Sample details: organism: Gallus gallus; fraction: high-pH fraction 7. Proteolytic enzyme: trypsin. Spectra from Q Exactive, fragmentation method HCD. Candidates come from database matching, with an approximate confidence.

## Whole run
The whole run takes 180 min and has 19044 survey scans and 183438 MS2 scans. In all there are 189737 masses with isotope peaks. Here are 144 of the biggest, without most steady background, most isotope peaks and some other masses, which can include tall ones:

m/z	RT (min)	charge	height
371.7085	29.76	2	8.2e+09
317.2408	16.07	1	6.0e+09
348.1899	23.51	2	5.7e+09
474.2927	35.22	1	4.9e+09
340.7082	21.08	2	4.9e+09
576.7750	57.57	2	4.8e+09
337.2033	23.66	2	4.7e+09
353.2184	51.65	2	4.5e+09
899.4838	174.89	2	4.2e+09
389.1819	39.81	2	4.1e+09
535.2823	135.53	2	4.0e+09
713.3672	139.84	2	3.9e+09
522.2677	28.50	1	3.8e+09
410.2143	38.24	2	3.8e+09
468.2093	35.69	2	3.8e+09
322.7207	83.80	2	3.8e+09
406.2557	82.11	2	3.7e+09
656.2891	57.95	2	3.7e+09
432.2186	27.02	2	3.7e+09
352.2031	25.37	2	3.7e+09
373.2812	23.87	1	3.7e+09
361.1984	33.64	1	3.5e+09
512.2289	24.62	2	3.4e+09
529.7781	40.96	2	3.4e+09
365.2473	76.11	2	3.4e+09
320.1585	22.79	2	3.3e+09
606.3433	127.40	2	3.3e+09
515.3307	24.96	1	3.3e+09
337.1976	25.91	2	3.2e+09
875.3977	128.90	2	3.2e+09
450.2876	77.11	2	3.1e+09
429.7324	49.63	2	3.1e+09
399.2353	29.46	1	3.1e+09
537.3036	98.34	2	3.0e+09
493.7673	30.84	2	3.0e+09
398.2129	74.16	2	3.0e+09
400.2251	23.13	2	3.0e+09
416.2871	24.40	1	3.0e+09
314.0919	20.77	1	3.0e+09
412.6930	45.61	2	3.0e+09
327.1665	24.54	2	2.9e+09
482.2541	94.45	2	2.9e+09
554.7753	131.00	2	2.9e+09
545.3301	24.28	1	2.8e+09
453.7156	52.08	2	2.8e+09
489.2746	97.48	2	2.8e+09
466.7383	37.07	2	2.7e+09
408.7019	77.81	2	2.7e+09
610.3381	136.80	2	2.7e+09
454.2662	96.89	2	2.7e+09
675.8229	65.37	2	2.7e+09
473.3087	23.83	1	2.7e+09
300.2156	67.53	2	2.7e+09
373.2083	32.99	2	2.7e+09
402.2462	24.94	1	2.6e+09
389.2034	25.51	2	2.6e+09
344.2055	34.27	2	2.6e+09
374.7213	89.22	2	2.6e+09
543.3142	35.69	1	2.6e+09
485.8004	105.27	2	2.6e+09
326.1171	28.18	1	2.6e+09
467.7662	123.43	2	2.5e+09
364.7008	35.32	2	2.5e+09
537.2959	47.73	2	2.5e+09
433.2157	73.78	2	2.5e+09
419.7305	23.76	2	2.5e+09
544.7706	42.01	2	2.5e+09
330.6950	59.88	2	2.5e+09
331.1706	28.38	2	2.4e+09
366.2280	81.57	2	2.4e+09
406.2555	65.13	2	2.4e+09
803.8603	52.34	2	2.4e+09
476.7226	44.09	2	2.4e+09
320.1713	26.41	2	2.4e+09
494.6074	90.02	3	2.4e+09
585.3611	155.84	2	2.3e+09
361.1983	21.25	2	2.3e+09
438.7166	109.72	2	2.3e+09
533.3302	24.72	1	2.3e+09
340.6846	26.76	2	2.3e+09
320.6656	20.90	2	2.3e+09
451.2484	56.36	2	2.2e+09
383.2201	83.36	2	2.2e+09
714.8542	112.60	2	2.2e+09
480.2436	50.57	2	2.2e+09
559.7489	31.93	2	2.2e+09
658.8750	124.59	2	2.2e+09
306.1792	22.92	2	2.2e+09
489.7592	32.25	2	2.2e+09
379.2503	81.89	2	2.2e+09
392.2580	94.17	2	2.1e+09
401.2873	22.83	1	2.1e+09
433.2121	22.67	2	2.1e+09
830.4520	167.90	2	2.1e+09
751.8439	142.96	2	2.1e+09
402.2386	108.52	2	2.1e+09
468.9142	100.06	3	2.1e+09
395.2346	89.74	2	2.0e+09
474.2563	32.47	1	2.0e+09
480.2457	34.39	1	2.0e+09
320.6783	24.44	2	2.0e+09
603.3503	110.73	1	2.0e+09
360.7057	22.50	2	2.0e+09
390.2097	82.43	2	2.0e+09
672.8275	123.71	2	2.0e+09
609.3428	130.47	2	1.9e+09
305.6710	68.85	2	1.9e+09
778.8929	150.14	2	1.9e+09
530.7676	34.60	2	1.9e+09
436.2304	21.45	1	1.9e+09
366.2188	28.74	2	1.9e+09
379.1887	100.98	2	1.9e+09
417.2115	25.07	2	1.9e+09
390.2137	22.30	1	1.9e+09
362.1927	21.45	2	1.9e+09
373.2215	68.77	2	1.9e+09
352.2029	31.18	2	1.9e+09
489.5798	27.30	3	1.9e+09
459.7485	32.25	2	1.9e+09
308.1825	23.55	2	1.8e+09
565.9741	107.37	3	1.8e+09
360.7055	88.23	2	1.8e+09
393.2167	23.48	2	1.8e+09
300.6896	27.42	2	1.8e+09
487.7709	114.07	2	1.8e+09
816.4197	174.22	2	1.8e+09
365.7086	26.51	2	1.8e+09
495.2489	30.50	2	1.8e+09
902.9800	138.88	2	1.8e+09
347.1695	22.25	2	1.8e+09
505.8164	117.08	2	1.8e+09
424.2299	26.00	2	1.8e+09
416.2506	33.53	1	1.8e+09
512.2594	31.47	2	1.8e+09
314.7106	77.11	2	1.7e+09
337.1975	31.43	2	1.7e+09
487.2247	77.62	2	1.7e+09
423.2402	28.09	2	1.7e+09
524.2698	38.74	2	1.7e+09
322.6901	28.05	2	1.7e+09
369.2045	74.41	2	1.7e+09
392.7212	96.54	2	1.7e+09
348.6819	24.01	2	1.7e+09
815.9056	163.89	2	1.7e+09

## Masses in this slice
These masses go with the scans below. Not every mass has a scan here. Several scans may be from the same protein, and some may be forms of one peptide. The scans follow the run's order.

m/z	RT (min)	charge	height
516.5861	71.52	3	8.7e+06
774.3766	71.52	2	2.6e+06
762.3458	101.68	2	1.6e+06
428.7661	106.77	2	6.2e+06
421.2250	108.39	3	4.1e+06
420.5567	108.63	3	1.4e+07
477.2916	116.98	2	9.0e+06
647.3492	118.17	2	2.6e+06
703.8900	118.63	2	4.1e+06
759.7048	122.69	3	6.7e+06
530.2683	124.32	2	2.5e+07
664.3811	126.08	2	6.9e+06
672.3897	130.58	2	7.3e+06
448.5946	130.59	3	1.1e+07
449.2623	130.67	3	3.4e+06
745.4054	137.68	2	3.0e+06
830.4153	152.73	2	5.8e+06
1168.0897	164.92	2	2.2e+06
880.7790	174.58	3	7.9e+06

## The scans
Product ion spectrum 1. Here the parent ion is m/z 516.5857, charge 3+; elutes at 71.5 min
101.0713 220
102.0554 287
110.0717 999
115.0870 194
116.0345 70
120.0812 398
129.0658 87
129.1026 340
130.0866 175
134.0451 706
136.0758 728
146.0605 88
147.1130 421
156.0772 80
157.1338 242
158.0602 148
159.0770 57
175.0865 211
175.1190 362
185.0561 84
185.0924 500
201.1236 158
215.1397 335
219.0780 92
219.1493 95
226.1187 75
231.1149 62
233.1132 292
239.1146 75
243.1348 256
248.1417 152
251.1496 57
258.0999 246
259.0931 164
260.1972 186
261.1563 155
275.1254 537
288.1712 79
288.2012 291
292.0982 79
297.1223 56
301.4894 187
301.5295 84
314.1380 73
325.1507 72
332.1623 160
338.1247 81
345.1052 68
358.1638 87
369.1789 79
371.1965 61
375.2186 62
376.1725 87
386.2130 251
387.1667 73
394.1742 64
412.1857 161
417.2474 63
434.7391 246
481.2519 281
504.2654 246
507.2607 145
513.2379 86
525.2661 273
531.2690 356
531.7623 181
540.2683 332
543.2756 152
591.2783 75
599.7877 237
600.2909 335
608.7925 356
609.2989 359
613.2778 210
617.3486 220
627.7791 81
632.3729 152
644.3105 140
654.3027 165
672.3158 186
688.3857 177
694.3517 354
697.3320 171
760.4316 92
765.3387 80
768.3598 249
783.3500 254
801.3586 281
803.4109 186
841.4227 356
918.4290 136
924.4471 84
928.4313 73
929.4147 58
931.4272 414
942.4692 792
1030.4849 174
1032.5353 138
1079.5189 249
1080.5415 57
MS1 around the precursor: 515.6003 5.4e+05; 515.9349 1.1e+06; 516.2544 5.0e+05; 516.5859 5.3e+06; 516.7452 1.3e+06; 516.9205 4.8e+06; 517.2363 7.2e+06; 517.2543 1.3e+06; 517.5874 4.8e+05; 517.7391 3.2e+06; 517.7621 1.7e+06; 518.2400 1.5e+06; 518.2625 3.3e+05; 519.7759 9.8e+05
Top candidate: IEQFVYASPHDNK
Certainty: confident, 99%
Protein: Serine--tRNA ligase, cytoplasmic (RCJMB04_2o24, Q5ZM75)
Fragment annotation:
147.11: y1
261.16: y2
513.24: y4
697.33: y6
768.36: y7
931.43: y8
1030.48: y9
243.13: b2
371.20: b3
644.31: b11++
129.10: y1-H2O
130.09: y1-NH3
376.17: y7-NH3++
600.29: b5-NH3
215.14: a2
101.07: Q immonium
102.06: E immonium
110.07: H immonium
120.08: F immonium
136.08: Y immonium

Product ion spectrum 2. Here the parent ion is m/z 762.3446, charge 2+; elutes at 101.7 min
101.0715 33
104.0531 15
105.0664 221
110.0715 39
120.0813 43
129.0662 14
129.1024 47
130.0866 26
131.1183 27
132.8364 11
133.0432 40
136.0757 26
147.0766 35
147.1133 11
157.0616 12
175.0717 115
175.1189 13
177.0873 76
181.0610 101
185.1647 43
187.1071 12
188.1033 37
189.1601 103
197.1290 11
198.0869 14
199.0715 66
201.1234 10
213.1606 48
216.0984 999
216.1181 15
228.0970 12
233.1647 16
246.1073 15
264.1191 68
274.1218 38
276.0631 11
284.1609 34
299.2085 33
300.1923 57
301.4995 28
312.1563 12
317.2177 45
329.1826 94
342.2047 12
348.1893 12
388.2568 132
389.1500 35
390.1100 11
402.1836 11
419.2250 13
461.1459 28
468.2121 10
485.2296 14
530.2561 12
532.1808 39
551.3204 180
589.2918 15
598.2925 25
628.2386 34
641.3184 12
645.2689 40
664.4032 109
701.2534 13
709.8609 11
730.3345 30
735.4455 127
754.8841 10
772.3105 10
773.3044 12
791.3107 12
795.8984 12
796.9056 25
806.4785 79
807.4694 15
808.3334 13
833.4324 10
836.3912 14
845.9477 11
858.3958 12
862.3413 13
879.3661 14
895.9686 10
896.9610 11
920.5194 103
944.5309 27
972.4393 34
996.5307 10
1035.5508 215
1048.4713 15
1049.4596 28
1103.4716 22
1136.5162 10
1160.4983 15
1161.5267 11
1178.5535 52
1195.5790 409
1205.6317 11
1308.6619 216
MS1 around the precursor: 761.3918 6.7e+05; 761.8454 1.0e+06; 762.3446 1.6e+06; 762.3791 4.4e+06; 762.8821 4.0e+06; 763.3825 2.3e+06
Top candidate: VLEEQMQNMGVSSA at M+1
Certainty: probable, 85%
Protein: Serine--tRNA ligase, cytoplasmic (RCJMB04_2o24, Q5ZM75)
Fragment annotation:
177.09: y2
264.12: y3
213.16: b2
342.20: b3
730.33: b6
858.40: b7
972.44: b8
1103.47: b9
1160.50: b10
246.11: y3-H2O
185.16: a2
101.07: Q immonium
104.05: M immonium

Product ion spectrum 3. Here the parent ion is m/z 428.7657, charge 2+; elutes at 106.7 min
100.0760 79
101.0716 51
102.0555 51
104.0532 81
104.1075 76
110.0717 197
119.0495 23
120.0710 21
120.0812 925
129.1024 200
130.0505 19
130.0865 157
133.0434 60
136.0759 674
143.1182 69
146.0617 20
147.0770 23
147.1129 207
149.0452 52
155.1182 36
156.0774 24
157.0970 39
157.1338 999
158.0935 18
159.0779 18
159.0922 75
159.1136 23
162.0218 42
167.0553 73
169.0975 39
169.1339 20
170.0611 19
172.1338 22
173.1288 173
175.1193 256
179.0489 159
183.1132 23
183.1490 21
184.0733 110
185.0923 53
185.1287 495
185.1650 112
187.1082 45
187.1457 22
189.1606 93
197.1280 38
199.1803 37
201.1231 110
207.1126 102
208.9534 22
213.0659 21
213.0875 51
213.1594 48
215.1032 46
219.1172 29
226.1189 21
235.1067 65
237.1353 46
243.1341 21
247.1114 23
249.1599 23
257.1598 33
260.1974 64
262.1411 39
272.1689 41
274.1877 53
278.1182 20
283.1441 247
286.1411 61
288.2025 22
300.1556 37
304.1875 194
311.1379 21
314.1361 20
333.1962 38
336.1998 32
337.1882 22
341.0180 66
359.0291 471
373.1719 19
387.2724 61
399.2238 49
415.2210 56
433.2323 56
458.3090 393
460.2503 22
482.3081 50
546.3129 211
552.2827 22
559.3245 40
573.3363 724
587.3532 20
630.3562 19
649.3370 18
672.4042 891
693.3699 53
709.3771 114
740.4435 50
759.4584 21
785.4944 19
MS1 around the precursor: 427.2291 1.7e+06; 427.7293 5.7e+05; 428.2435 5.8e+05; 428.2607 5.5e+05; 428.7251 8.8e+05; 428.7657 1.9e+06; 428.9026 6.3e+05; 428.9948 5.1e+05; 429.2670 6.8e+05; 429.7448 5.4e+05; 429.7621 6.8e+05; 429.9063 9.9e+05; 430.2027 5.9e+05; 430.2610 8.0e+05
Top candidate: ALVDALVR
Certainty: confident, 99%
Protein: Serine--tRNA ligase, cytoplasmic (RCJMB04_2o24, Q5ZM75)
Fragment annotation:
175.12: y1
274.19: y2
387.27: y3
458.31: y4
573.34: y5
672.40: y6
785.49: y7
185.13: b2
399.22: b4
158.09: y1-NH3
257.16: y2-NH3
157.13: a2
286.14: VDA internal
300.16: DAL internal

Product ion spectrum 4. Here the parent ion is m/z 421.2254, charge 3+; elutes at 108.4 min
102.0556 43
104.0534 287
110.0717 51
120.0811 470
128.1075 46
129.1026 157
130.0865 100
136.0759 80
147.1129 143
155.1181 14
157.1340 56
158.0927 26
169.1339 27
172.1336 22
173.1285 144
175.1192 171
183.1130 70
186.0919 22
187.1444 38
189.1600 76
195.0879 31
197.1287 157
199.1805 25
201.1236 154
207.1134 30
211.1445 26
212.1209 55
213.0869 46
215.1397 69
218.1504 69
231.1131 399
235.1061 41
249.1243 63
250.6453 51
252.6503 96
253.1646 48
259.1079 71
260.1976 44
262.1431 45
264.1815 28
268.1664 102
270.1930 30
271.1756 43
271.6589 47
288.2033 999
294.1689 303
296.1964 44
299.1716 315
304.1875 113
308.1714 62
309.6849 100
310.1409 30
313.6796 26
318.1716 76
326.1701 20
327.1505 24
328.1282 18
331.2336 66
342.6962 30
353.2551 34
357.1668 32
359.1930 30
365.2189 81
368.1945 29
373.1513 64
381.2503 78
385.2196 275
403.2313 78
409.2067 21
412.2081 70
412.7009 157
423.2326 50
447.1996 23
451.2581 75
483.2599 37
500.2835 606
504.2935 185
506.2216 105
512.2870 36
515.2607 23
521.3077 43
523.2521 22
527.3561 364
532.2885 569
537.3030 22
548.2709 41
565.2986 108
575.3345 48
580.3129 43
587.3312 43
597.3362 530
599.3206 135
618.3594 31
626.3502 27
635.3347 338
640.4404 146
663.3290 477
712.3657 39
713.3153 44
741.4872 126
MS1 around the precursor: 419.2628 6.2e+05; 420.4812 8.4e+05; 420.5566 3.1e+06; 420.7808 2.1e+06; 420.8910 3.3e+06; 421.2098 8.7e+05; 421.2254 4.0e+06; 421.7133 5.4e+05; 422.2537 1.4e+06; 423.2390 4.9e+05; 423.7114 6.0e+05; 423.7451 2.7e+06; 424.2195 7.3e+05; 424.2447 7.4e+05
Top candidate: LRDFMPPDLR at M+2
Certainty: confident, 99%
Protein: Serine--tRNA ligase, cytoplasmic (RCJMB04_2o24, Q5ZM75)
Fragment annotation:
175.12: y1
288.20: y2
403.23: y3
500.28: y4
250.65: y4++
597.34: y5
299.17: y5++
270.19: b2
385.22: b3
532.29: b4
663.33: b5
158.09: y1-NH3
271.18: y2-NH3
483.26: y4-NH3
580.31: y5-NH3
253.16: b2-NH3
368.19: b3-NH3
515.26: b4-NH3
504.29: a4
635.33: a5
213.09: PD internal
310.14: PPD internal
326.17: PDL internal
104.05: M immonium
120.08: F immonium

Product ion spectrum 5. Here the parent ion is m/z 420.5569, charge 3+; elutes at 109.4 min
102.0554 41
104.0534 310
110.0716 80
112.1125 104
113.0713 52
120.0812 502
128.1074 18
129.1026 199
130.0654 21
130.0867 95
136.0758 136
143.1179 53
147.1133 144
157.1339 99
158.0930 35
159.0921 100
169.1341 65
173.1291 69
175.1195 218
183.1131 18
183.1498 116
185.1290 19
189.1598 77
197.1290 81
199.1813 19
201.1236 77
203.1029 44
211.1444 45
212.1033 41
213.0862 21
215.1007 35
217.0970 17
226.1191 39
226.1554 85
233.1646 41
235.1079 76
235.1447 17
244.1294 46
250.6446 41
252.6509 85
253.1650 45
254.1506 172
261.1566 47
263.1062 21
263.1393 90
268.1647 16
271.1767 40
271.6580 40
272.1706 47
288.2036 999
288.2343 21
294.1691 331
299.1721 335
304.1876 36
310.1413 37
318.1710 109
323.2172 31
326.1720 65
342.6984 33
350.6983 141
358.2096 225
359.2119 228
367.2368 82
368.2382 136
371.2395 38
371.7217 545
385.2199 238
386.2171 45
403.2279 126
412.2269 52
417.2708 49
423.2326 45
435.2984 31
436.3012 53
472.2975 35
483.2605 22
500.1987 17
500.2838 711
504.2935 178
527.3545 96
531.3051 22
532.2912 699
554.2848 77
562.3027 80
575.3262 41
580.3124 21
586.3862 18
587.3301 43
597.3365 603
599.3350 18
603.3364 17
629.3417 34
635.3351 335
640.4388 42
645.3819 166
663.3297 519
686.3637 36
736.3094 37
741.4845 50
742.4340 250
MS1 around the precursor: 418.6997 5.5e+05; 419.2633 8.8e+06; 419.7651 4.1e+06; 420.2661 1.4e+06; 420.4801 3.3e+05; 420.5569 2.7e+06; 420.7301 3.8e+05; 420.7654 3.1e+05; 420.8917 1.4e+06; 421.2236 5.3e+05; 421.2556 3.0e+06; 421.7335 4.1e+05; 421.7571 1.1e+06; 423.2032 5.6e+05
Top candidate: LRDFMPPDLR
Certainty: confident, 98%
Protein: Serine--tRNA ligase, cytoplasmic (RCJMB04_2o24, Q5ZM75)
Fragment annotation:
175.12: y1
288.20: y2
403.23: y3
500.28: y4
250.64: y4++
597.34: y5
299.17: y5++
385.22: b3
532.29: b4
663.33: b5
158.09: y1-NH3
271.18: y2-NH3
483.26: y4-NH3
580.31: y5-NH3
253.17: b2-NH3
504.29: a4
635.34: a5
213.09: PD internal
310.14: PPD internal
326.17: PDL internal
104.05: M immonium
120.08: F immonium

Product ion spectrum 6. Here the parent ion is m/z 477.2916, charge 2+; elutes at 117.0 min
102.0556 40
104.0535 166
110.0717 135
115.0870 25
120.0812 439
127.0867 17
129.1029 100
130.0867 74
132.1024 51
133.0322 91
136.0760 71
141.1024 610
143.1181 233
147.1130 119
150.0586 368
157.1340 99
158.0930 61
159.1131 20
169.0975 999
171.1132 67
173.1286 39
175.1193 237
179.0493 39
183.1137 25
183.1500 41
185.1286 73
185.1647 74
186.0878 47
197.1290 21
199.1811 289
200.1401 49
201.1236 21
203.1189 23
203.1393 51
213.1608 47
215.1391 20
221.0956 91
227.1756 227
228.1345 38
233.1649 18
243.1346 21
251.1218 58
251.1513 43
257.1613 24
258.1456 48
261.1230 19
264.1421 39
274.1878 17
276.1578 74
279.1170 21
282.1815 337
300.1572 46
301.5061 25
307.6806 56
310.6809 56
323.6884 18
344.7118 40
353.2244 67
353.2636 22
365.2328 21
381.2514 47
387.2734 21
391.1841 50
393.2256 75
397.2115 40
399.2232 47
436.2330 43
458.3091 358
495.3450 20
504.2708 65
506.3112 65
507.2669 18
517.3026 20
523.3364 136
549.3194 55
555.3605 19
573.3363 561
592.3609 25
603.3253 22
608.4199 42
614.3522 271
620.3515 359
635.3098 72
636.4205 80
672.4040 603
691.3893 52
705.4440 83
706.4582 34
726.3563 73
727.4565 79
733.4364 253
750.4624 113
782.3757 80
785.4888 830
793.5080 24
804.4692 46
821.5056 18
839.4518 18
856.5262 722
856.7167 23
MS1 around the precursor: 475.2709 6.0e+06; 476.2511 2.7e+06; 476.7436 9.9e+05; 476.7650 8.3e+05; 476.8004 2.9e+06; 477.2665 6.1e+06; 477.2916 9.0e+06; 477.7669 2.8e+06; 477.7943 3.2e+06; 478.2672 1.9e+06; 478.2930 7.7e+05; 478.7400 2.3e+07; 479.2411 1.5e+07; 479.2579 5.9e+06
Against scan 3, the neutral mass is about 97.05 Da heavier. Shared peaks include that scan's y1, y2, y3, y4, y5, y6 and y7. Moved by the same mass: scan 3's b2 to 282.18 (b3 here).
Top candidate: PALVDALVR
Certainty: confident, 99%
Protein: Serine--tRNA ligase, cytoplasmic (RCJMB04_2o24, Q5ZM75)
Fragment annotation:
175.12: y1
274.19: y2
387.27: y3
458.31: y4
573.34: y5
672.40: y6
785.49: y7
856.53: y8
169.10: b2
282.18: b3
381.25: b4
158.09: y1-NH3
257.16: y2-NH3
141.10: a2
157.13: AL-CO internal
185.13: AL internal
185.16: LV-CO internal
213.16: LV internal
300.16: DAL internal
399.22: ALVD internal

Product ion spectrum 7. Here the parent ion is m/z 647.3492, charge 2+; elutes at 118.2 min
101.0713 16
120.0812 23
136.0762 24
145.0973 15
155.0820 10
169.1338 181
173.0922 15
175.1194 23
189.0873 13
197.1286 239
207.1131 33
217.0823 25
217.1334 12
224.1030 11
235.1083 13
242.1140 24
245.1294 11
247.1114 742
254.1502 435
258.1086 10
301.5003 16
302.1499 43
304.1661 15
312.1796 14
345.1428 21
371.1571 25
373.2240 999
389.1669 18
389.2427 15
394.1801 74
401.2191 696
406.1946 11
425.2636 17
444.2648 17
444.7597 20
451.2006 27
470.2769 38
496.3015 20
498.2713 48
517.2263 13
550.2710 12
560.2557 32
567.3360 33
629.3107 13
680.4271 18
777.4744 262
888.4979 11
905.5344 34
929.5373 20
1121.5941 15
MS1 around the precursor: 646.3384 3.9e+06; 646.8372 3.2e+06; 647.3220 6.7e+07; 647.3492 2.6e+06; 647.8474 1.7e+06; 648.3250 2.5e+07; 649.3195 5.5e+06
Top candidate: ATSEQPIAALHR
Certainty: probable, 90%
Protein: Serine--tRNA ligase, cytoplasmic (RCJMB04_2o24, Q5ZM75)
Fragment annotation:
175.12: y1
312.18: y2
425.26: y3
496.30: y4
567.34: y5
680.43: y6
777.47: y7
389.24: y7++
905.53: y8
173.09: b2
389.17: b4
517.23: b5
888.50: y8-NH3
444.76: y8-NH3++
155.08: b2-H2O
242.11: b3-H2O
371.16: b4-H2O
145.10: a2
101.07: Q immonium

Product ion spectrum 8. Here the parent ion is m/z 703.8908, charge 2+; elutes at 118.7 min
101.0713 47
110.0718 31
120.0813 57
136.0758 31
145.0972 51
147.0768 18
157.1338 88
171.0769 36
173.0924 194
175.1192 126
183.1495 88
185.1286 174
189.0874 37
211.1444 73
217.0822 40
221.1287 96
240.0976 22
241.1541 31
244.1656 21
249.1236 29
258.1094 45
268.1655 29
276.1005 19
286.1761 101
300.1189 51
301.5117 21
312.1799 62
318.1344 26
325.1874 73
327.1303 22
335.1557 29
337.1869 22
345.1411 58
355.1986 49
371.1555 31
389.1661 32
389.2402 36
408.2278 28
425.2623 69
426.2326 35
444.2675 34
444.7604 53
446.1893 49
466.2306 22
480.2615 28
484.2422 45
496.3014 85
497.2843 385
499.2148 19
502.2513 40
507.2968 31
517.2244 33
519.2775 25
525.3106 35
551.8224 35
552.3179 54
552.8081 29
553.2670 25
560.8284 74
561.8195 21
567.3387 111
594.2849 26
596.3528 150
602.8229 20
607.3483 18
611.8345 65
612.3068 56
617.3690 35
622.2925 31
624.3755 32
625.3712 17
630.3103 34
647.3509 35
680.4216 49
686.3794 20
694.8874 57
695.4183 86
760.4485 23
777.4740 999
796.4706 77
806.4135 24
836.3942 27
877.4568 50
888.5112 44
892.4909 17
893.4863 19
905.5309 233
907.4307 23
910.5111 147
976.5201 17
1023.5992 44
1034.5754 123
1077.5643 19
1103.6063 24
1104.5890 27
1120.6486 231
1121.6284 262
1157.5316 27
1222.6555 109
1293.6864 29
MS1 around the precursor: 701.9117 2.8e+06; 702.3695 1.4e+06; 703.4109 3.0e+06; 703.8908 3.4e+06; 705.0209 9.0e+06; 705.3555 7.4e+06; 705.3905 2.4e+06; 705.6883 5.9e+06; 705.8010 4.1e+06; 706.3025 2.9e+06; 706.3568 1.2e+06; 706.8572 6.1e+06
Compared with scan 7, this peptide measures about 113.08 Da heavier. Shared peaks include scan 7's y2, y3, y4, y5, y6, y7, y7++ and y8. Shifted by that mass: scan 7's b2 to 286.18 (b3 here), b4 to 502.25 (b5 here), b5 to 630.31 (b6 here).
Top candidate: IATSEQPIAALHR
Certainty: confident, 99%
Protein: Serine--tRNA ligase, cytoplasmic (RCJMB04_2o24, Q5ZM75)
Fragment annotation:
175.12: y1
312.18: y2
425.26: y3
496.30: y4
567.34: y5
680.42: y6
777.47: y7
389.24: y7++
905.53: y8
1034.58: y9
1222.66: y11
611.83: y11++
1293.69: y12
647.35: y12++
185.13: b2
286.18: b3
502.25: b5
630.31: b6
760.45: y7-NH3
888.51: y8-NH3
444.76: y8-NH3++
1103.61: y10-H2O
1104.59: y10-NH3
602.82: y11-H2O++
268.17: b3-H2O
355.20: b4-H2O
484.24: b5-H2O
157.13: a2
694.89: p-H2O++
145.10: AT-CO internal
171.08: TS-H2O internal
173.09: AT internal
183.15: PI-CO internal
189.09: TS internal
211.14: PI internal
217.08: SE internal
240.10: EQ-H2O internal
258.11: EQ internal
327.13: SEQ-H2O internal
345.14: SEQ internal
389.17: ATSE internal
446.19: TSEQ internal
101.07: Q immonium
110.07: H immonium

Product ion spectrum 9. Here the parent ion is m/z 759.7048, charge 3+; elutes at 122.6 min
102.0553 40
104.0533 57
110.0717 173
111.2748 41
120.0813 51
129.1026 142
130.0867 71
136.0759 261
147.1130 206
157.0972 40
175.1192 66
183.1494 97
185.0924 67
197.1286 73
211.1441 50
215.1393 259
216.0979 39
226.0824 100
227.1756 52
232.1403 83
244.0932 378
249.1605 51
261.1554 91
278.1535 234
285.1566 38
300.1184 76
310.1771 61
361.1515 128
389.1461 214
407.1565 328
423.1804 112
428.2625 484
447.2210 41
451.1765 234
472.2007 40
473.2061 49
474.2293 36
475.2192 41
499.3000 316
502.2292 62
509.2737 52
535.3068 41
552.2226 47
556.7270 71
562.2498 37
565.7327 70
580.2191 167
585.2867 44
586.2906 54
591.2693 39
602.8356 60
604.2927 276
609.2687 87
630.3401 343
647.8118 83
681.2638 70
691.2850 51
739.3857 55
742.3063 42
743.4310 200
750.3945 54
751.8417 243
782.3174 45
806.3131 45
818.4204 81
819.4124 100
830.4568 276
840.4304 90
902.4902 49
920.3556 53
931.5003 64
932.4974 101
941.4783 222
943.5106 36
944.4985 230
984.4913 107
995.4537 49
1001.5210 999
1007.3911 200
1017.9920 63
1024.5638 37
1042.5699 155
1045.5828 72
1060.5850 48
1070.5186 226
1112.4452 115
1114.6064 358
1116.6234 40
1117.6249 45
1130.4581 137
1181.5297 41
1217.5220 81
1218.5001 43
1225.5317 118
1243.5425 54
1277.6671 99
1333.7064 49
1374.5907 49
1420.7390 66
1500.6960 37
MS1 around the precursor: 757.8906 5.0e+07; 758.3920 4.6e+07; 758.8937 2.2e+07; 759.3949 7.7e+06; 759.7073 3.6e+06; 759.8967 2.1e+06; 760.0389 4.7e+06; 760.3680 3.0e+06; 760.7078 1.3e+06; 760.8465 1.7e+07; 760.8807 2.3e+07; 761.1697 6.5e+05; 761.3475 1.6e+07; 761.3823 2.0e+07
Top candidate: EIGNLLHPSVPISNDEDADNK
Certainty: confident, 99%
Protein: Serine--tRNA ligase, cytoplasmic (RCJMB04_2o24, Q5ZM75)
Fragment annotation:
147.11: y1
261.16: y2
447.22: y4
562.25: y5
691.29: y6
806.31: y7
920.36: y8
1007.39: y9
1217.52: y11
609.27: y11++
1500.70: y14
1017.99: y19++
1060.59: b10
129.10: y1-H2O
130.09: y1-NH3
552.22: y10-NH3++
509.27: b5-H2O
943.51: b9-H2O
944.50: b9-NH3
1042.57: b10-H2O
102.06: a1
215.14: a2
110.07: H immonium

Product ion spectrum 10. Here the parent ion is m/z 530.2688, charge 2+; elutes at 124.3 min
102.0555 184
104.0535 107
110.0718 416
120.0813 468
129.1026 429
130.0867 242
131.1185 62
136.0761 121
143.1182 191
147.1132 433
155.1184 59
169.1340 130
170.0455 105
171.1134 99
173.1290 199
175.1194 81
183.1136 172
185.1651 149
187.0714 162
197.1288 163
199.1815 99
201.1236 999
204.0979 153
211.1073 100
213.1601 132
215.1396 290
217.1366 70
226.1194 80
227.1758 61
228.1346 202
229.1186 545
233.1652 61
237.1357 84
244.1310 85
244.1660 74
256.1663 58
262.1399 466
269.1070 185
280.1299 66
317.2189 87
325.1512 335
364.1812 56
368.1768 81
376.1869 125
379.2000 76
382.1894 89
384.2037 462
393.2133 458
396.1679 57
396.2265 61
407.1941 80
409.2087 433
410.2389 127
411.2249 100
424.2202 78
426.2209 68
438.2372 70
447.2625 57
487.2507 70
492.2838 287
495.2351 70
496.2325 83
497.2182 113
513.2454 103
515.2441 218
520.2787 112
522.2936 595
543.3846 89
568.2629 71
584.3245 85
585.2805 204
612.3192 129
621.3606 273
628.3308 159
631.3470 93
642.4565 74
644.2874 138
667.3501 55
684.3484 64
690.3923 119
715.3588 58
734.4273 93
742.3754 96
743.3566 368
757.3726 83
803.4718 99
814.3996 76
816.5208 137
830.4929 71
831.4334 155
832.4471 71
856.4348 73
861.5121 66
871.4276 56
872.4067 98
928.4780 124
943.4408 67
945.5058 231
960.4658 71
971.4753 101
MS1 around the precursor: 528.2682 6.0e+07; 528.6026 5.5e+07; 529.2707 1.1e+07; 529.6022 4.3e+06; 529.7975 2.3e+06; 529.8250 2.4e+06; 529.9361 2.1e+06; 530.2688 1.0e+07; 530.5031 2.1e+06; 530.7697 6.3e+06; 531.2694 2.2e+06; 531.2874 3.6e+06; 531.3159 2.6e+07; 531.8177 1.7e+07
Top candidate: VEFVHMLNA
Certainty: confident, 99%
Protein: Serine--tRNA ligase, cytoplasmic (RCJMB04_2o24, Q5ZM75)
Fragment annotation:
204.10: y2
585.28: y5
684.35: y6
960.47: y8
229.12: b2
376.19: b3
612.32: b5
743.36: b6
856.43: b7
187.07: y2-NH3
568.26: y5-NH3
814.40: y7-NH3
943.44: y8-NH3
211.11: b2-H2O
201.12: a2
715.36: a6
368.18: VHM internal
382.19: HML internal
384.20: FVH internal
496.23: HMLN internal
513.25: EFVH internal
515.24: FVHM internal
102.06: E immonium
104.05: M immonium
110.07: H immonium
120.08: F immonium

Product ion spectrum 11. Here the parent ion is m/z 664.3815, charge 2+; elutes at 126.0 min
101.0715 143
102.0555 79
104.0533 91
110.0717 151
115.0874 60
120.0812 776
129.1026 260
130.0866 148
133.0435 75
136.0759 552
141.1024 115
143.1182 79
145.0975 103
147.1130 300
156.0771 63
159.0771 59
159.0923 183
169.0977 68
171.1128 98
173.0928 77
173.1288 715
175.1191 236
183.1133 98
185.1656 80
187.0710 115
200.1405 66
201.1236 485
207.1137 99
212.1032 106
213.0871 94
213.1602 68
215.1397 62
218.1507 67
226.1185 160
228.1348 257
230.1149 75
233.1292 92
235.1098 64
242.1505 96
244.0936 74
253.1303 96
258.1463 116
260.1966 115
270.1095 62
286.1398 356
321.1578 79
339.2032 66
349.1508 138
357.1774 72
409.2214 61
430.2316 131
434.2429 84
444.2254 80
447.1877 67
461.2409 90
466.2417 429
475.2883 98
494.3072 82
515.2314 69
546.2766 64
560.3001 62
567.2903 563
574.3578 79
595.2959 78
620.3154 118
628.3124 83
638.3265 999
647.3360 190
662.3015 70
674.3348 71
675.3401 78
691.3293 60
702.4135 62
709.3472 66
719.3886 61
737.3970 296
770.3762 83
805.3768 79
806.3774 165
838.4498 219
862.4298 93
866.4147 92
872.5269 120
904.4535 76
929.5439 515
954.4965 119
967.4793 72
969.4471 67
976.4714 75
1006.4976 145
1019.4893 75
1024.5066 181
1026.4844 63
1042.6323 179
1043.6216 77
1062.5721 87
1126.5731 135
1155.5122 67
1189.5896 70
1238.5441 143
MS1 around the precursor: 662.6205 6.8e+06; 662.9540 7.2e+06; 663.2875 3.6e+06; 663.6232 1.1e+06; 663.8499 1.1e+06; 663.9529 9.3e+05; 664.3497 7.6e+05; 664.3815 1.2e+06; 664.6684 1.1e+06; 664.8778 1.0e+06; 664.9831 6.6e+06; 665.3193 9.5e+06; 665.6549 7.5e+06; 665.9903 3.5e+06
Top candidate: ADVLGGLQVSQIK
Certainty: confident, 99%
Protein: Serine--tRNA ligase, cytoplasmic (RCJMB04_2o24, Q5ZM75)
Fragment annotation:
147.11: y1
260.20: y2
475.29: y4
574.36: y5
702.41: y6
872.53: y8
929.54: y9
1042.63: y10
187.07: b2
286.14: b3
129.10: y1-H2O
130.09: y1-NH3
159.08: a2
258.15: a3
101.07: Q immonium

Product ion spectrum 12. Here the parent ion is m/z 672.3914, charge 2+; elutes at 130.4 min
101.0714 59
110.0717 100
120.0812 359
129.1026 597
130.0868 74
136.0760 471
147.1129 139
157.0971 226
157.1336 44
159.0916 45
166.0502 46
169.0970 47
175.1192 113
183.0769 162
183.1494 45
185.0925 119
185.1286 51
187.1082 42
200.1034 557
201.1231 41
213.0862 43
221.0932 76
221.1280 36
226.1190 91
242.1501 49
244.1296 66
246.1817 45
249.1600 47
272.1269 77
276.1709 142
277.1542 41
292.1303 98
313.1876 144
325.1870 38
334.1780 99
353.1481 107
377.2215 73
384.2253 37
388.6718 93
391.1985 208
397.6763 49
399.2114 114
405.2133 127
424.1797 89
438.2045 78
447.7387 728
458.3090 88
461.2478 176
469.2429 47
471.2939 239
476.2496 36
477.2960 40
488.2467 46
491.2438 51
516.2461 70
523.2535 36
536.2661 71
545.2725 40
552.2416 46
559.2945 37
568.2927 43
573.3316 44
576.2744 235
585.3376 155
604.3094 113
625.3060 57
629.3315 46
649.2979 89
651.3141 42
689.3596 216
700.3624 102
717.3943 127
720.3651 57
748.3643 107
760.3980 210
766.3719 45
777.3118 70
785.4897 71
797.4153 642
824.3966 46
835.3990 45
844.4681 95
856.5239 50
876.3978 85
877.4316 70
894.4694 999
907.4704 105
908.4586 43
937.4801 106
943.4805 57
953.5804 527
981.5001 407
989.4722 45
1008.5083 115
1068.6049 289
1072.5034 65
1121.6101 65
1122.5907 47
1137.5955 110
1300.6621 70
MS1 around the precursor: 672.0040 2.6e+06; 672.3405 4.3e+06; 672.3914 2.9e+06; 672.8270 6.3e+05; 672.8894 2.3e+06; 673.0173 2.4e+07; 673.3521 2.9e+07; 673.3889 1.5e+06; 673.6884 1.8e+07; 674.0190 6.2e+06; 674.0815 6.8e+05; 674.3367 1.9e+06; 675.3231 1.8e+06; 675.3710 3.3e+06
Against scan 6, the neutral mass is about 390.20 Da heavier. Shared peaks include that scan's y1, y4, y5, y7 and y8. Shifted by that mass: that scan's b2 to 559.29 (b5 here).
Top candidate: FKDPALVDALVR
Certainty: probable, 90%
Protein: Serine--tRNA ligase, cytoplasmic (RCJMB04_2o24, Q5ZM75)
Fragment annotation:
175.12: y1
458.31: y4
573.33: y5
785.49: y7
856.52: y8
953.58: y9
477.30: y9++
1068.60: y10
276.17: b2
391.20: b3
488.25: b4
559.29: b5
585.34: b11++
377.22: b7-H2O++
120.08: F immonium
Likely interfering peptide: AQIAGYLYGVSPPDNPQVK (3+, m/z 673.02): y1 147.11, b2 200.10, y2 246.18, b3 313.19, b4 384.23, y4 471.29, b6 604.31, y6 700.36, b7 717.39, y7 797.42, y8 894.47, b9 937.48, y9 981.50, y11 1137.60, y12 1300.66

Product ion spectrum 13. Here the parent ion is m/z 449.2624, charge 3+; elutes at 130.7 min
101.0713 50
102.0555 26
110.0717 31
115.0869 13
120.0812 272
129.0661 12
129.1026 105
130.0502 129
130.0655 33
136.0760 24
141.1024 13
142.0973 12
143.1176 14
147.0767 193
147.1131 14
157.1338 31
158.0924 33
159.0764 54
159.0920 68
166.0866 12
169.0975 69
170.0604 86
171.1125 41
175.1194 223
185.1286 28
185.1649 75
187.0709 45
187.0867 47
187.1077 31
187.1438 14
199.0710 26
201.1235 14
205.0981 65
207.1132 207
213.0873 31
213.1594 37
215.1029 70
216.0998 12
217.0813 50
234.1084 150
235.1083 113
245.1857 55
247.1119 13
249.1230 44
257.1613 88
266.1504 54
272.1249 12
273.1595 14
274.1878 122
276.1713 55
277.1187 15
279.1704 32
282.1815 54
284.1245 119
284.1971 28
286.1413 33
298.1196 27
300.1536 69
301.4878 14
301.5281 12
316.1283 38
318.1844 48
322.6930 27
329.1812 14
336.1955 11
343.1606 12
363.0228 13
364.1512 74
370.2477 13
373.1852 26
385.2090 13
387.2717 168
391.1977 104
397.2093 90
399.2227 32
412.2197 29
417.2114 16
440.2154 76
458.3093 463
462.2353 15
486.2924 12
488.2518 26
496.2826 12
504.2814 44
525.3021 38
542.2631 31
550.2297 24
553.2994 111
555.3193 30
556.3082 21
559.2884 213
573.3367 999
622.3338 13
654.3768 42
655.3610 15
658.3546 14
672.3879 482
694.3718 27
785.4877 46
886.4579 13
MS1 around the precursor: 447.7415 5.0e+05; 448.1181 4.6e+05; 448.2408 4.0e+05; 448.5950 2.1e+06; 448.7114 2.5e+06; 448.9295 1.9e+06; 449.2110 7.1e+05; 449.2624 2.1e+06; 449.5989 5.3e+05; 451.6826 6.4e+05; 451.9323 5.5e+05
Top candidate: FKDPALVDALVR at M+2
Certainty: confident, 99%
Protein: Serine--tRNA ligase, cytoplasmic (RCJMB04_2o24, Q5ZM75)
Fragment annotation:
175.12: y1
274.19: y2
387.27: y3
458.31: y4
573.34: y5
785.49: y7
276.17: b2
391.20: b3
488.25: b4
559.29: b5
158.09: y1-NH3
257.16: y2-NH3
370.25: y3-NH3
556.31: y5-NH3
373.19: b3-H2O
542.26: b5-NH3
672.39: p++
141.10: PA-CO internal
157.13: AL-CO internal
159.08: DA-CO internal
169.10: PA internal
185.13: AL internal
185.16: LV-CO internal
187.07: DA internal
187.11: VD-CO internal
213.09: DP internal
213.16: LV internal
215.10: VD internal
282.18: PAL internal
284.12: DPA internal
284.20: ALV internal
286.14: VDA internal
300.15: DAL internal
397.21: DPAL internal
399.22: ALVD internal
412.22: KDPA internal
120.08: F immonium

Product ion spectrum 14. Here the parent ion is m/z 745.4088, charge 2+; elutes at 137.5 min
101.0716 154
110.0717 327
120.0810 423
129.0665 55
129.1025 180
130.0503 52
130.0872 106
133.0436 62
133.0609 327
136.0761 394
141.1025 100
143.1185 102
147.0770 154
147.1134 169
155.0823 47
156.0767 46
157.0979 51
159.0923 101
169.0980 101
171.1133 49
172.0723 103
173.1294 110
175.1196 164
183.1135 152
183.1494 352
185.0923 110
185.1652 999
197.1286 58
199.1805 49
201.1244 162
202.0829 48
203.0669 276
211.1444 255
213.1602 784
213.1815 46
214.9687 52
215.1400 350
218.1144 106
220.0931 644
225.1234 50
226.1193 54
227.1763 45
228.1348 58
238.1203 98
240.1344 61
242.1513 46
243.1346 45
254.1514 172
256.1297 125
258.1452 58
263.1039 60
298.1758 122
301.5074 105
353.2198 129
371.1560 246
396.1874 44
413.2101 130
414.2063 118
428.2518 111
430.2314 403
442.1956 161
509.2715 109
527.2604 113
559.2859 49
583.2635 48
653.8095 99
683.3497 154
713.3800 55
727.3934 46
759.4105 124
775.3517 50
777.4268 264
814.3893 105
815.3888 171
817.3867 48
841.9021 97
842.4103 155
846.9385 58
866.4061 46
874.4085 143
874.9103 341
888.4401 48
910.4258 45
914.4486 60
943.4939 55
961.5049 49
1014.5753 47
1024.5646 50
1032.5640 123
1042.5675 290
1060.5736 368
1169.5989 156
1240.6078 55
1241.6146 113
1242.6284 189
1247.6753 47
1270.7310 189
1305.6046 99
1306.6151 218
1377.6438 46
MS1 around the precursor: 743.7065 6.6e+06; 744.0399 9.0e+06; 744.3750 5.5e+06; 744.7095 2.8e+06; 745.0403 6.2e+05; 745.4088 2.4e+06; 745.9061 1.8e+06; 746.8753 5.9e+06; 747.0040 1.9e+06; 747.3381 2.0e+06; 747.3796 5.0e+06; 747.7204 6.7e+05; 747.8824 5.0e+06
Against scan 9, this peptide measures about 787.29 Da lighter. The peaks in common include scan 9's b10. Moved by the same mass: that scan's y8 to 133.06 (y1 here), y11 to 430.23 (y4 here).
Top candidate: EIGNLLHPSVPISN
Certainty: probable, 90%
Protein: Serine--tRNA ligase, cytoplasmic (RCJMB04_2o24, Q5ZM75)
Fragment annotation:
133.06: y1
220.09: y2
430.23: y4
713.38: y7
1247.68: y12
243.13: b2
414.21: b4
777.43: b7
961.50: b9
1060.57: b10
1270.73: b12
202.08: y2-H2O
203.07: y2-NH3
413.21: y4-NH3
225.12: b2-H2O
396.19: b4-H2O
509.27: b5-H2O
759.41: b7-H2O
943.49: b9-H2O
1042.57: b10-H2O
215.14: a2
298.18: PIS internal
110.07: H immonium

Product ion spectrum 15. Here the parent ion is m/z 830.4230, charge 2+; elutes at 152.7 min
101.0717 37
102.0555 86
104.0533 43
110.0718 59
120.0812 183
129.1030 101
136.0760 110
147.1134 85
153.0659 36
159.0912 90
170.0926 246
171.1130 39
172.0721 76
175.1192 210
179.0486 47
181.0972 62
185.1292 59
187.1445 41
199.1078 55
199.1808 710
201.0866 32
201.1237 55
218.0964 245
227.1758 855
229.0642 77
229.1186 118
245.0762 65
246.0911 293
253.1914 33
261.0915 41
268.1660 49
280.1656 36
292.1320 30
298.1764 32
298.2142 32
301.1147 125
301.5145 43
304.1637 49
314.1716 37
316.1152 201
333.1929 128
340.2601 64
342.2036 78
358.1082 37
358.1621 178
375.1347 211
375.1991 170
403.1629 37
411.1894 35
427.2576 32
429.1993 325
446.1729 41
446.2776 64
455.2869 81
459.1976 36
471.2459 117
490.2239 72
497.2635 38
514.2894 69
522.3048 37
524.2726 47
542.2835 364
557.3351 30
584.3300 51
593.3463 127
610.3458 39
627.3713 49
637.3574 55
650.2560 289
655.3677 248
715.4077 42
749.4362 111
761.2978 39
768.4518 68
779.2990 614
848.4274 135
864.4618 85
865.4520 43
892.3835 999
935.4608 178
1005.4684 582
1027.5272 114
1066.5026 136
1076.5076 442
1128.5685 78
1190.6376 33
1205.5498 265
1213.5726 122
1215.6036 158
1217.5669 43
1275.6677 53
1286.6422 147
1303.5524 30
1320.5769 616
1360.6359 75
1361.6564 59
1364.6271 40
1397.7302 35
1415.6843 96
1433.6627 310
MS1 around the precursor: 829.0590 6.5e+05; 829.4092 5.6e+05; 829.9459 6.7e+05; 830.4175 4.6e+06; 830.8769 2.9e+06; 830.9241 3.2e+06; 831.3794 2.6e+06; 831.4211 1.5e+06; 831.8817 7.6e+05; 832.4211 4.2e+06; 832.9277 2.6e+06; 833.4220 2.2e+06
Top candidate: LLIDEAILEC[Carbamidomethyl]DAER
Certainty: probable, 90%
Protein: Serine--tRNA ligase, cytoplasmic (RCJMB04_2o24, Q5ZM75)
Fragment annotation:
175.12: y1
304.16: y2
375.20: y3
490.22: y4
650.26: y5
779.30: y6
892.38: y7
1005.47: y8
1076.51: y9
1205.55: y10
1320.58: y11
1433.66: y12
227.18: b2
340.26: b3
455.29: b4
584.33: b5
655.37: b6
768.45: b7
1303.55: y11-NH3
637.36: b6-H2O
199.18: a2
627.37: a6
185.13: AI internal
201.09: EA internal
201.12: ID-CO internal
229.12: ID internal
245.08: DE internal
298.21: AIL internal
314.17: EAI internal
316.12: DEA internal
342.20: LID internal
358.16: IDE internal
403.16: LEC[Carbamidomethyl] internal
427.26: EAIL internal
429.20: IDEA internal
471.25: LIDE internal
102.06: E immonium
Likely interfering peptide: NGEFFMSPNDFVTR (2+, m/z 830.88): b2 172.07, b3 301.11, y4 522.30, y7 848.43, y8 935.46, y9 1066.50, y10 1213.57, y11 1360.64

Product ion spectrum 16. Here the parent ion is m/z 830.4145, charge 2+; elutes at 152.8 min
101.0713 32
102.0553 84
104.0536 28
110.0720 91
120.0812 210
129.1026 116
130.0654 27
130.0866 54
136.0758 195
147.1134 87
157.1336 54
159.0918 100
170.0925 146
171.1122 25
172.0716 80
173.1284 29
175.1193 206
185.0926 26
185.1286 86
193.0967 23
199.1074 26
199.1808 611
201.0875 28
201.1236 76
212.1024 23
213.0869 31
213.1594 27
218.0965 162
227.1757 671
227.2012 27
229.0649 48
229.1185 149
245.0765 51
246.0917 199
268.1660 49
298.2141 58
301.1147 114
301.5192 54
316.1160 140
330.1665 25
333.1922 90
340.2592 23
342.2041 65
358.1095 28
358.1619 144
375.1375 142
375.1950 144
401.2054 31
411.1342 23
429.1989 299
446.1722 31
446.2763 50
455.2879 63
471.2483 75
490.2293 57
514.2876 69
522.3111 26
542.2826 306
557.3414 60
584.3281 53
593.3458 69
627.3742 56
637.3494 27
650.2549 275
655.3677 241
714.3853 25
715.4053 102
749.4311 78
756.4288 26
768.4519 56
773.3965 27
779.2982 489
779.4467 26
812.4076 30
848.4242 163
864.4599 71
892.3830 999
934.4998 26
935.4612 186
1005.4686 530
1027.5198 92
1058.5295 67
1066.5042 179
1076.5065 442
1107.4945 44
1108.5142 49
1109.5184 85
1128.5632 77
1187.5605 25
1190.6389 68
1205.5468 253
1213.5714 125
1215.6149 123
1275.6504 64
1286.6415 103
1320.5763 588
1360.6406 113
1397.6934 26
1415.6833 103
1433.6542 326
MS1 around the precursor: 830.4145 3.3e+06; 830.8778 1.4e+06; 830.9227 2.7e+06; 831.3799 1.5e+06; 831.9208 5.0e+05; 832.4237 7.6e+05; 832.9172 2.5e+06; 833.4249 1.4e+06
Same precursor as scan 15 and at about the same time. Shared peaks include that scan's y5, y6, y7, y8, y9, y10, y11 and y12.
Top candidate: LLIDEAILEC[Carbamidomethyl]DAER
Certainty: confident, 99%
Protein: Serine--tRNA ligase, cytoplasmic (RCJMB04_2o24, Q5ZM75)
Fragment annotation:
175.12: y1
375.20: y3
490.23: y4
650.25: y5
779.30: y6
892.38: y7
1005.47: y8
1076.51: y9
1205.55: y10
1320.58: y11
1433.65: y12
227.18: b2
340.26: b3
455.29: b4
584.33: b5
655.37: b6
768.45: b7
199.18: a2
627.37: a6
157.13: AI-CO internal
185.13: AI internal
201.09: EA internal
201.12: ID-CO internal
229.12: ID internal
245.08: DE internal
298.21: AIL internal
316.12: DEA internal
342.20: LID internal
358.16: IDE internal
429.20: IDEA internal
471.25: LIDE internal
102.06: E immonium
Likely interfering peptide: NGEFFMSPNDFVTR (2+, m/z 830.88): b2 172.07, b3 301.11, y7 848.42, y8 935.46, y9 1066.50, y10 1213.57, y11 1360.64

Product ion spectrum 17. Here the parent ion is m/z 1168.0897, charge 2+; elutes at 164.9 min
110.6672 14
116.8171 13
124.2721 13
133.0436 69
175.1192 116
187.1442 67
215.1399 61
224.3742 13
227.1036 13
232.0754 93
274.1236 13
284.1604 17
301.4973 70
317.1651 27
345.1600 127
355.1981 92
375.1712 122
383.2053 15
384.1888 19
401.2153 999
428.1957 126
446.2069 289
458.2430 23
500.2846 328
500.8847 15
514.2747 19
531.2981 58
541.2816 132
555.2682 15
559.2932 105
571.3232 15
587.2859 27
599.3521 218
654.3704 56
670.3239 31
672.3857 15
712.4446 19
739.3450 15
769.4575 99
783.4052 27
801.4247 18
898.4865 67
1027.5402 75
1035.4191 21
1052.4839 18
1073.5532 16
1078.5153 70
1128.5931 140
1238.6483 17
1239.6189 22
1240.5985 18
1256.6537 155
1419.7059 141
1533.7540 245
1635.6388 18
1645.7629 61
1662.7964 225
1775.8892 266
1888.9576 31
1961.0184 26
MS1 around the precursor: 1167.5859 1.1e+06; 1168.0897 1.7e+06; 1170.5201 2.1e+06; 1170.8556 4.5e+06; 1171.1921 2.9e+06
Top candidate: TIC[Carbamidomethyl]AILENYQTEEGIVVPER at M+1
Certainty: confident, 99%
Protein: Serine--tRNA ligase, cytoplasmic (RCJMB04_2o24, Q5ZM75)
Fragment annotation:
175.12: y1
401.22: y3
500.28: y4
599.35: y5
712.44: y6
769.46: y7
1027.54: y9
1128.59: y10
1256.65: y11
1419.71: y12
1533.75: y13
1662.80: y14
1775.89: y15
1888.96: y16
215.14: b2
375.17: b3
446.21: b4
559.29: b5
672.39: b6
801.42: b7
1078.52: b9
383.21: y3-H2O
384.19: y3-NH3
1238.65: y11-H2O
1239.62: y11-NH3
1645.76: y14-NH3
428.20: b4-H2O
541.28: b5-H2O
654.37: b6-H2O
783.41: b7-H2O
187.14: a2
531.30: a5
227.10: PE internal
232.08: C[Carbamidomethyl]A internal
274.12: IC[Carbamidomethyl] internal
345.16: IC[Carbamidomethyl]A internal
458.24: IC[Carbamidomethyl]AI internal
133.04: C(cam) immonium

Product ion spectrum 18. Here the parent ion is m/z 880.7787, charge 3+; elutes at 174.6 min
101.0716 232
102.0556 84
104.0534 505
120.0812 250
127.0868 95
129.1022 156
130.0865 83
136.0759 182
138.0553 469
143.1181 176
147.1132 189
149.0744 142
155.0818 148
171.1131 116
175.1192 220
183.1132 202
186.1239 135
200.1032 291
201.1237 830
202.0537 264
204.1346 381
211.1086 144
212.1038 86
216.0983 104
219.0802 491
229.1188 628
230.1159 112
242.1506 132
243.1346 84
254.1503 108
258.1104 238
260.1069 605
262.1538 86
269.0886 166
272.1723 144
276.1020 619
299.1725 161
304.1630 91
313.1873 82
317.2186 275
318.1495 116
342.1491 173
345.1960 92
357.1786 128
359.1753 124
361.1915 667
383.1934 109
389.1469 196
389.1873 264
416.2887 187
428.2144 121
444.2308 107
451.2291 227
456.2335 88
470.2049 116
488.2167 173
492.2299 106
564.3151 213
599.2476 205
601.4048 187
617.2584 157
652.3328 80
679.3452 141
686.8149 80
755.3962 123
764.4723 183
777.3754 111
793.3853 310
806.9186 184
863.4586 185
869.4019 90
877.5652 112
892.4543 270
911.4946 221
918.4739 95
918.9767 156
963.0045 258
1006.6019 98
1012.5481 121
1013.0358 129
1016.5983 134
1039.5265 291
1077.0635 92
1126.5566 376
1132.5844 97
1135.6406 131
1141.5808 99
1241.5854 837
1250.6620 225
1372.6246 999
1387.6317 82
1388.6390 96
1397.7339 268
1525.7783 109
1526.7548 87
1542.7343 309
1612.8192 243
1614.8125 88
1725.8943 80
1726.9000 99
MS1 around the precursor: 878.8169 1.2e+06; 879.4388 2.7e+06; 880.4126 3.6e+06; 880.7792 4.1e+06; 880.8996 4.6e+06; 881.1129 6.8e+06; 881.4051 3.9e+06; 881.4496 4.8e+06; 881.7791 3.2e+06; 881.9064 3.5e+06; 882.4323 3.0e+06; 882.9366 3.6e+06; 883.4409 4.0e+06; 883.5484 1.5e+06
Top candidate: EVMQEVAQLSQFDEELYK[Carbamidomethyl]VIGK
Certainty: probable, 90%
Protein: Serine--tRNA ligase, cytoplasmic (RCJMB04_2o24, Q5ZM75)
Fragment annotation:
147.11: y1
204.13: y2
317.22: y3
416.29: y4
601.40: y5
764.47: y6
877.57: y7
1006.60: y8
1135.64: y9
1250.66: y10
1397.73: y11
1525.78: y12
1612.82: y13
806.92: y13++
1725.89: y14
863.46: y14++
963.00: y16++
1012.55: y17++
1077.06: y18++
229.12: b2
488.22: b4
617.26: b5
129.10: y1-H2O
130.09: y1-NH3
186.12: y2-H2O
918.47: y15-H2O++
918.98: y15-NH3++
1132.58: y19-NH3++
211.11: b2-H2O
342.15: b3-H2O
470.20: b4-H2O
599.25: b5-H2O
102.06: a1
201.12: a2
299.17: VAQ internal
313.19: AQL internal
357.18: QEV internal
359.18: VMQ internal
389.15: MQE internal
428.21: QEVA internal
101.07: Q immonium
104.05: M immonium
120.08: F immonium
136.08: Y immonium
1726.90: y14 M+1

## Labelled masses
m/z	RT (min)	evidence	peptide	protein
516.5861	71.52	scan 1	IEQFVYASPHDNK	Serine--tRNA ligase, cytoplasmic (Q5ZM75)
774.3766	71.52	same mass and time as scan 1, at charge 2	IEQFVYASPHDNK	Serine--tRNA ligase, cytoplasmic (Q5ZM75)
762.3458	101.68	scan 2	VLEEQMQNMGVSSA at M+1	Serine--tRNA ligase, cytoplasmic (Q5ZM75)
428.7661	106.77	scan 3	ALVDALVR	Serine--tRNA ligase, cytoplasmic (Q5ZM75)
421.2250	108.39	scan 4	LRDFMPPDLR at M+2	Serine--tRNA ligase, cytoplasmic (Q5ZM75)
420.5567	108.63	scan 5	LRDFMPPDLR	Serine--tRNA ligase, cytoplasmic (Q5ZM75)
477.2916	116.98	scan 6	PALVDALVR	Serine--tRNA ligase, cytoplasmic (Q5ZM75)
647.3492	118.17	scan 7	ATSEQPIAALHR	Serine--tRNA ligase, cytoplasmic (Q5ZM75)
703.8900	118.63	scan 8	IATSEQPIAALHR	Serine--tRNA ligase, cytoplasmic (Q5ZM75)
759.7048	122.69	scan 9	EIGNLLHPSVPISNDEDADNK	Serine--tRNA ligase, cytoplasmic (Q5ZM75)
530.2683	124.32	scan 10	VEFVHMLNA	Serine--tRNA ligase, cytoplasmic (Q5ZM75)
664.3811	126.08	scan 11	ADVLGGLQVSQIK	Serine--tRNA ligase, cytoplasmic (Q5ZM75)
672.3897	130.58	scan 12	FKDPALVDALVR	Serine--tRNA ligase, cytoplasmic (Q5ZM75)
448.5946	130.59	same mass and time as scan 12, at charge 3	FKDPALVDALVR	Serine--tRNA ligase, cytoplasmic (Q5ZM75)
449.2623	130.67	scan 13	FKDPALVDALVR at M+2	Serine--tRNA ligase, cytoplasmic (Q5ZM75)
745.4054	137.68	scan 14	EIGNLLHPSVPISN	Serine--tRNA ligase, cytoplasmic (Q5ZM75)
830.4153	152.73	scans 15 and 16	LLIDEAILEC[Carbamidomethyl]DAER	Serine--tRNA ligase, cytoplasmic (Q5ZM75)
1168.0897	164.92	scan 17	TIC[Carbamidomethyl]AILENYQTEEGIVVPER at M+1	Serine--tRNA ligase, cytoplasmic (Q5ZM75)
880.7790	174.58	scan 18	EVMQEVAQLSQFDEELYK[Carbamidomethyl]VIGK	Serine--tRNA ligase, cytoplasmic (Q5ZM75)

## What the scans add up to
- Scans 1, 2, 3, 4, 5, 6, 7, 8, 9, 10, 11, 12, 13, 14, 15, 16, 17 and 18: 15 peptides of Serine--tRNA ligase, cytoplasmic (RCJMB04_2o24, Q5ZM75). These scans cover residues 27-38, 92-104, 108-121, 134-154, 232-253, 269-281, 324-336, 420-428, 436-465 and 501-514 of its 514 residues.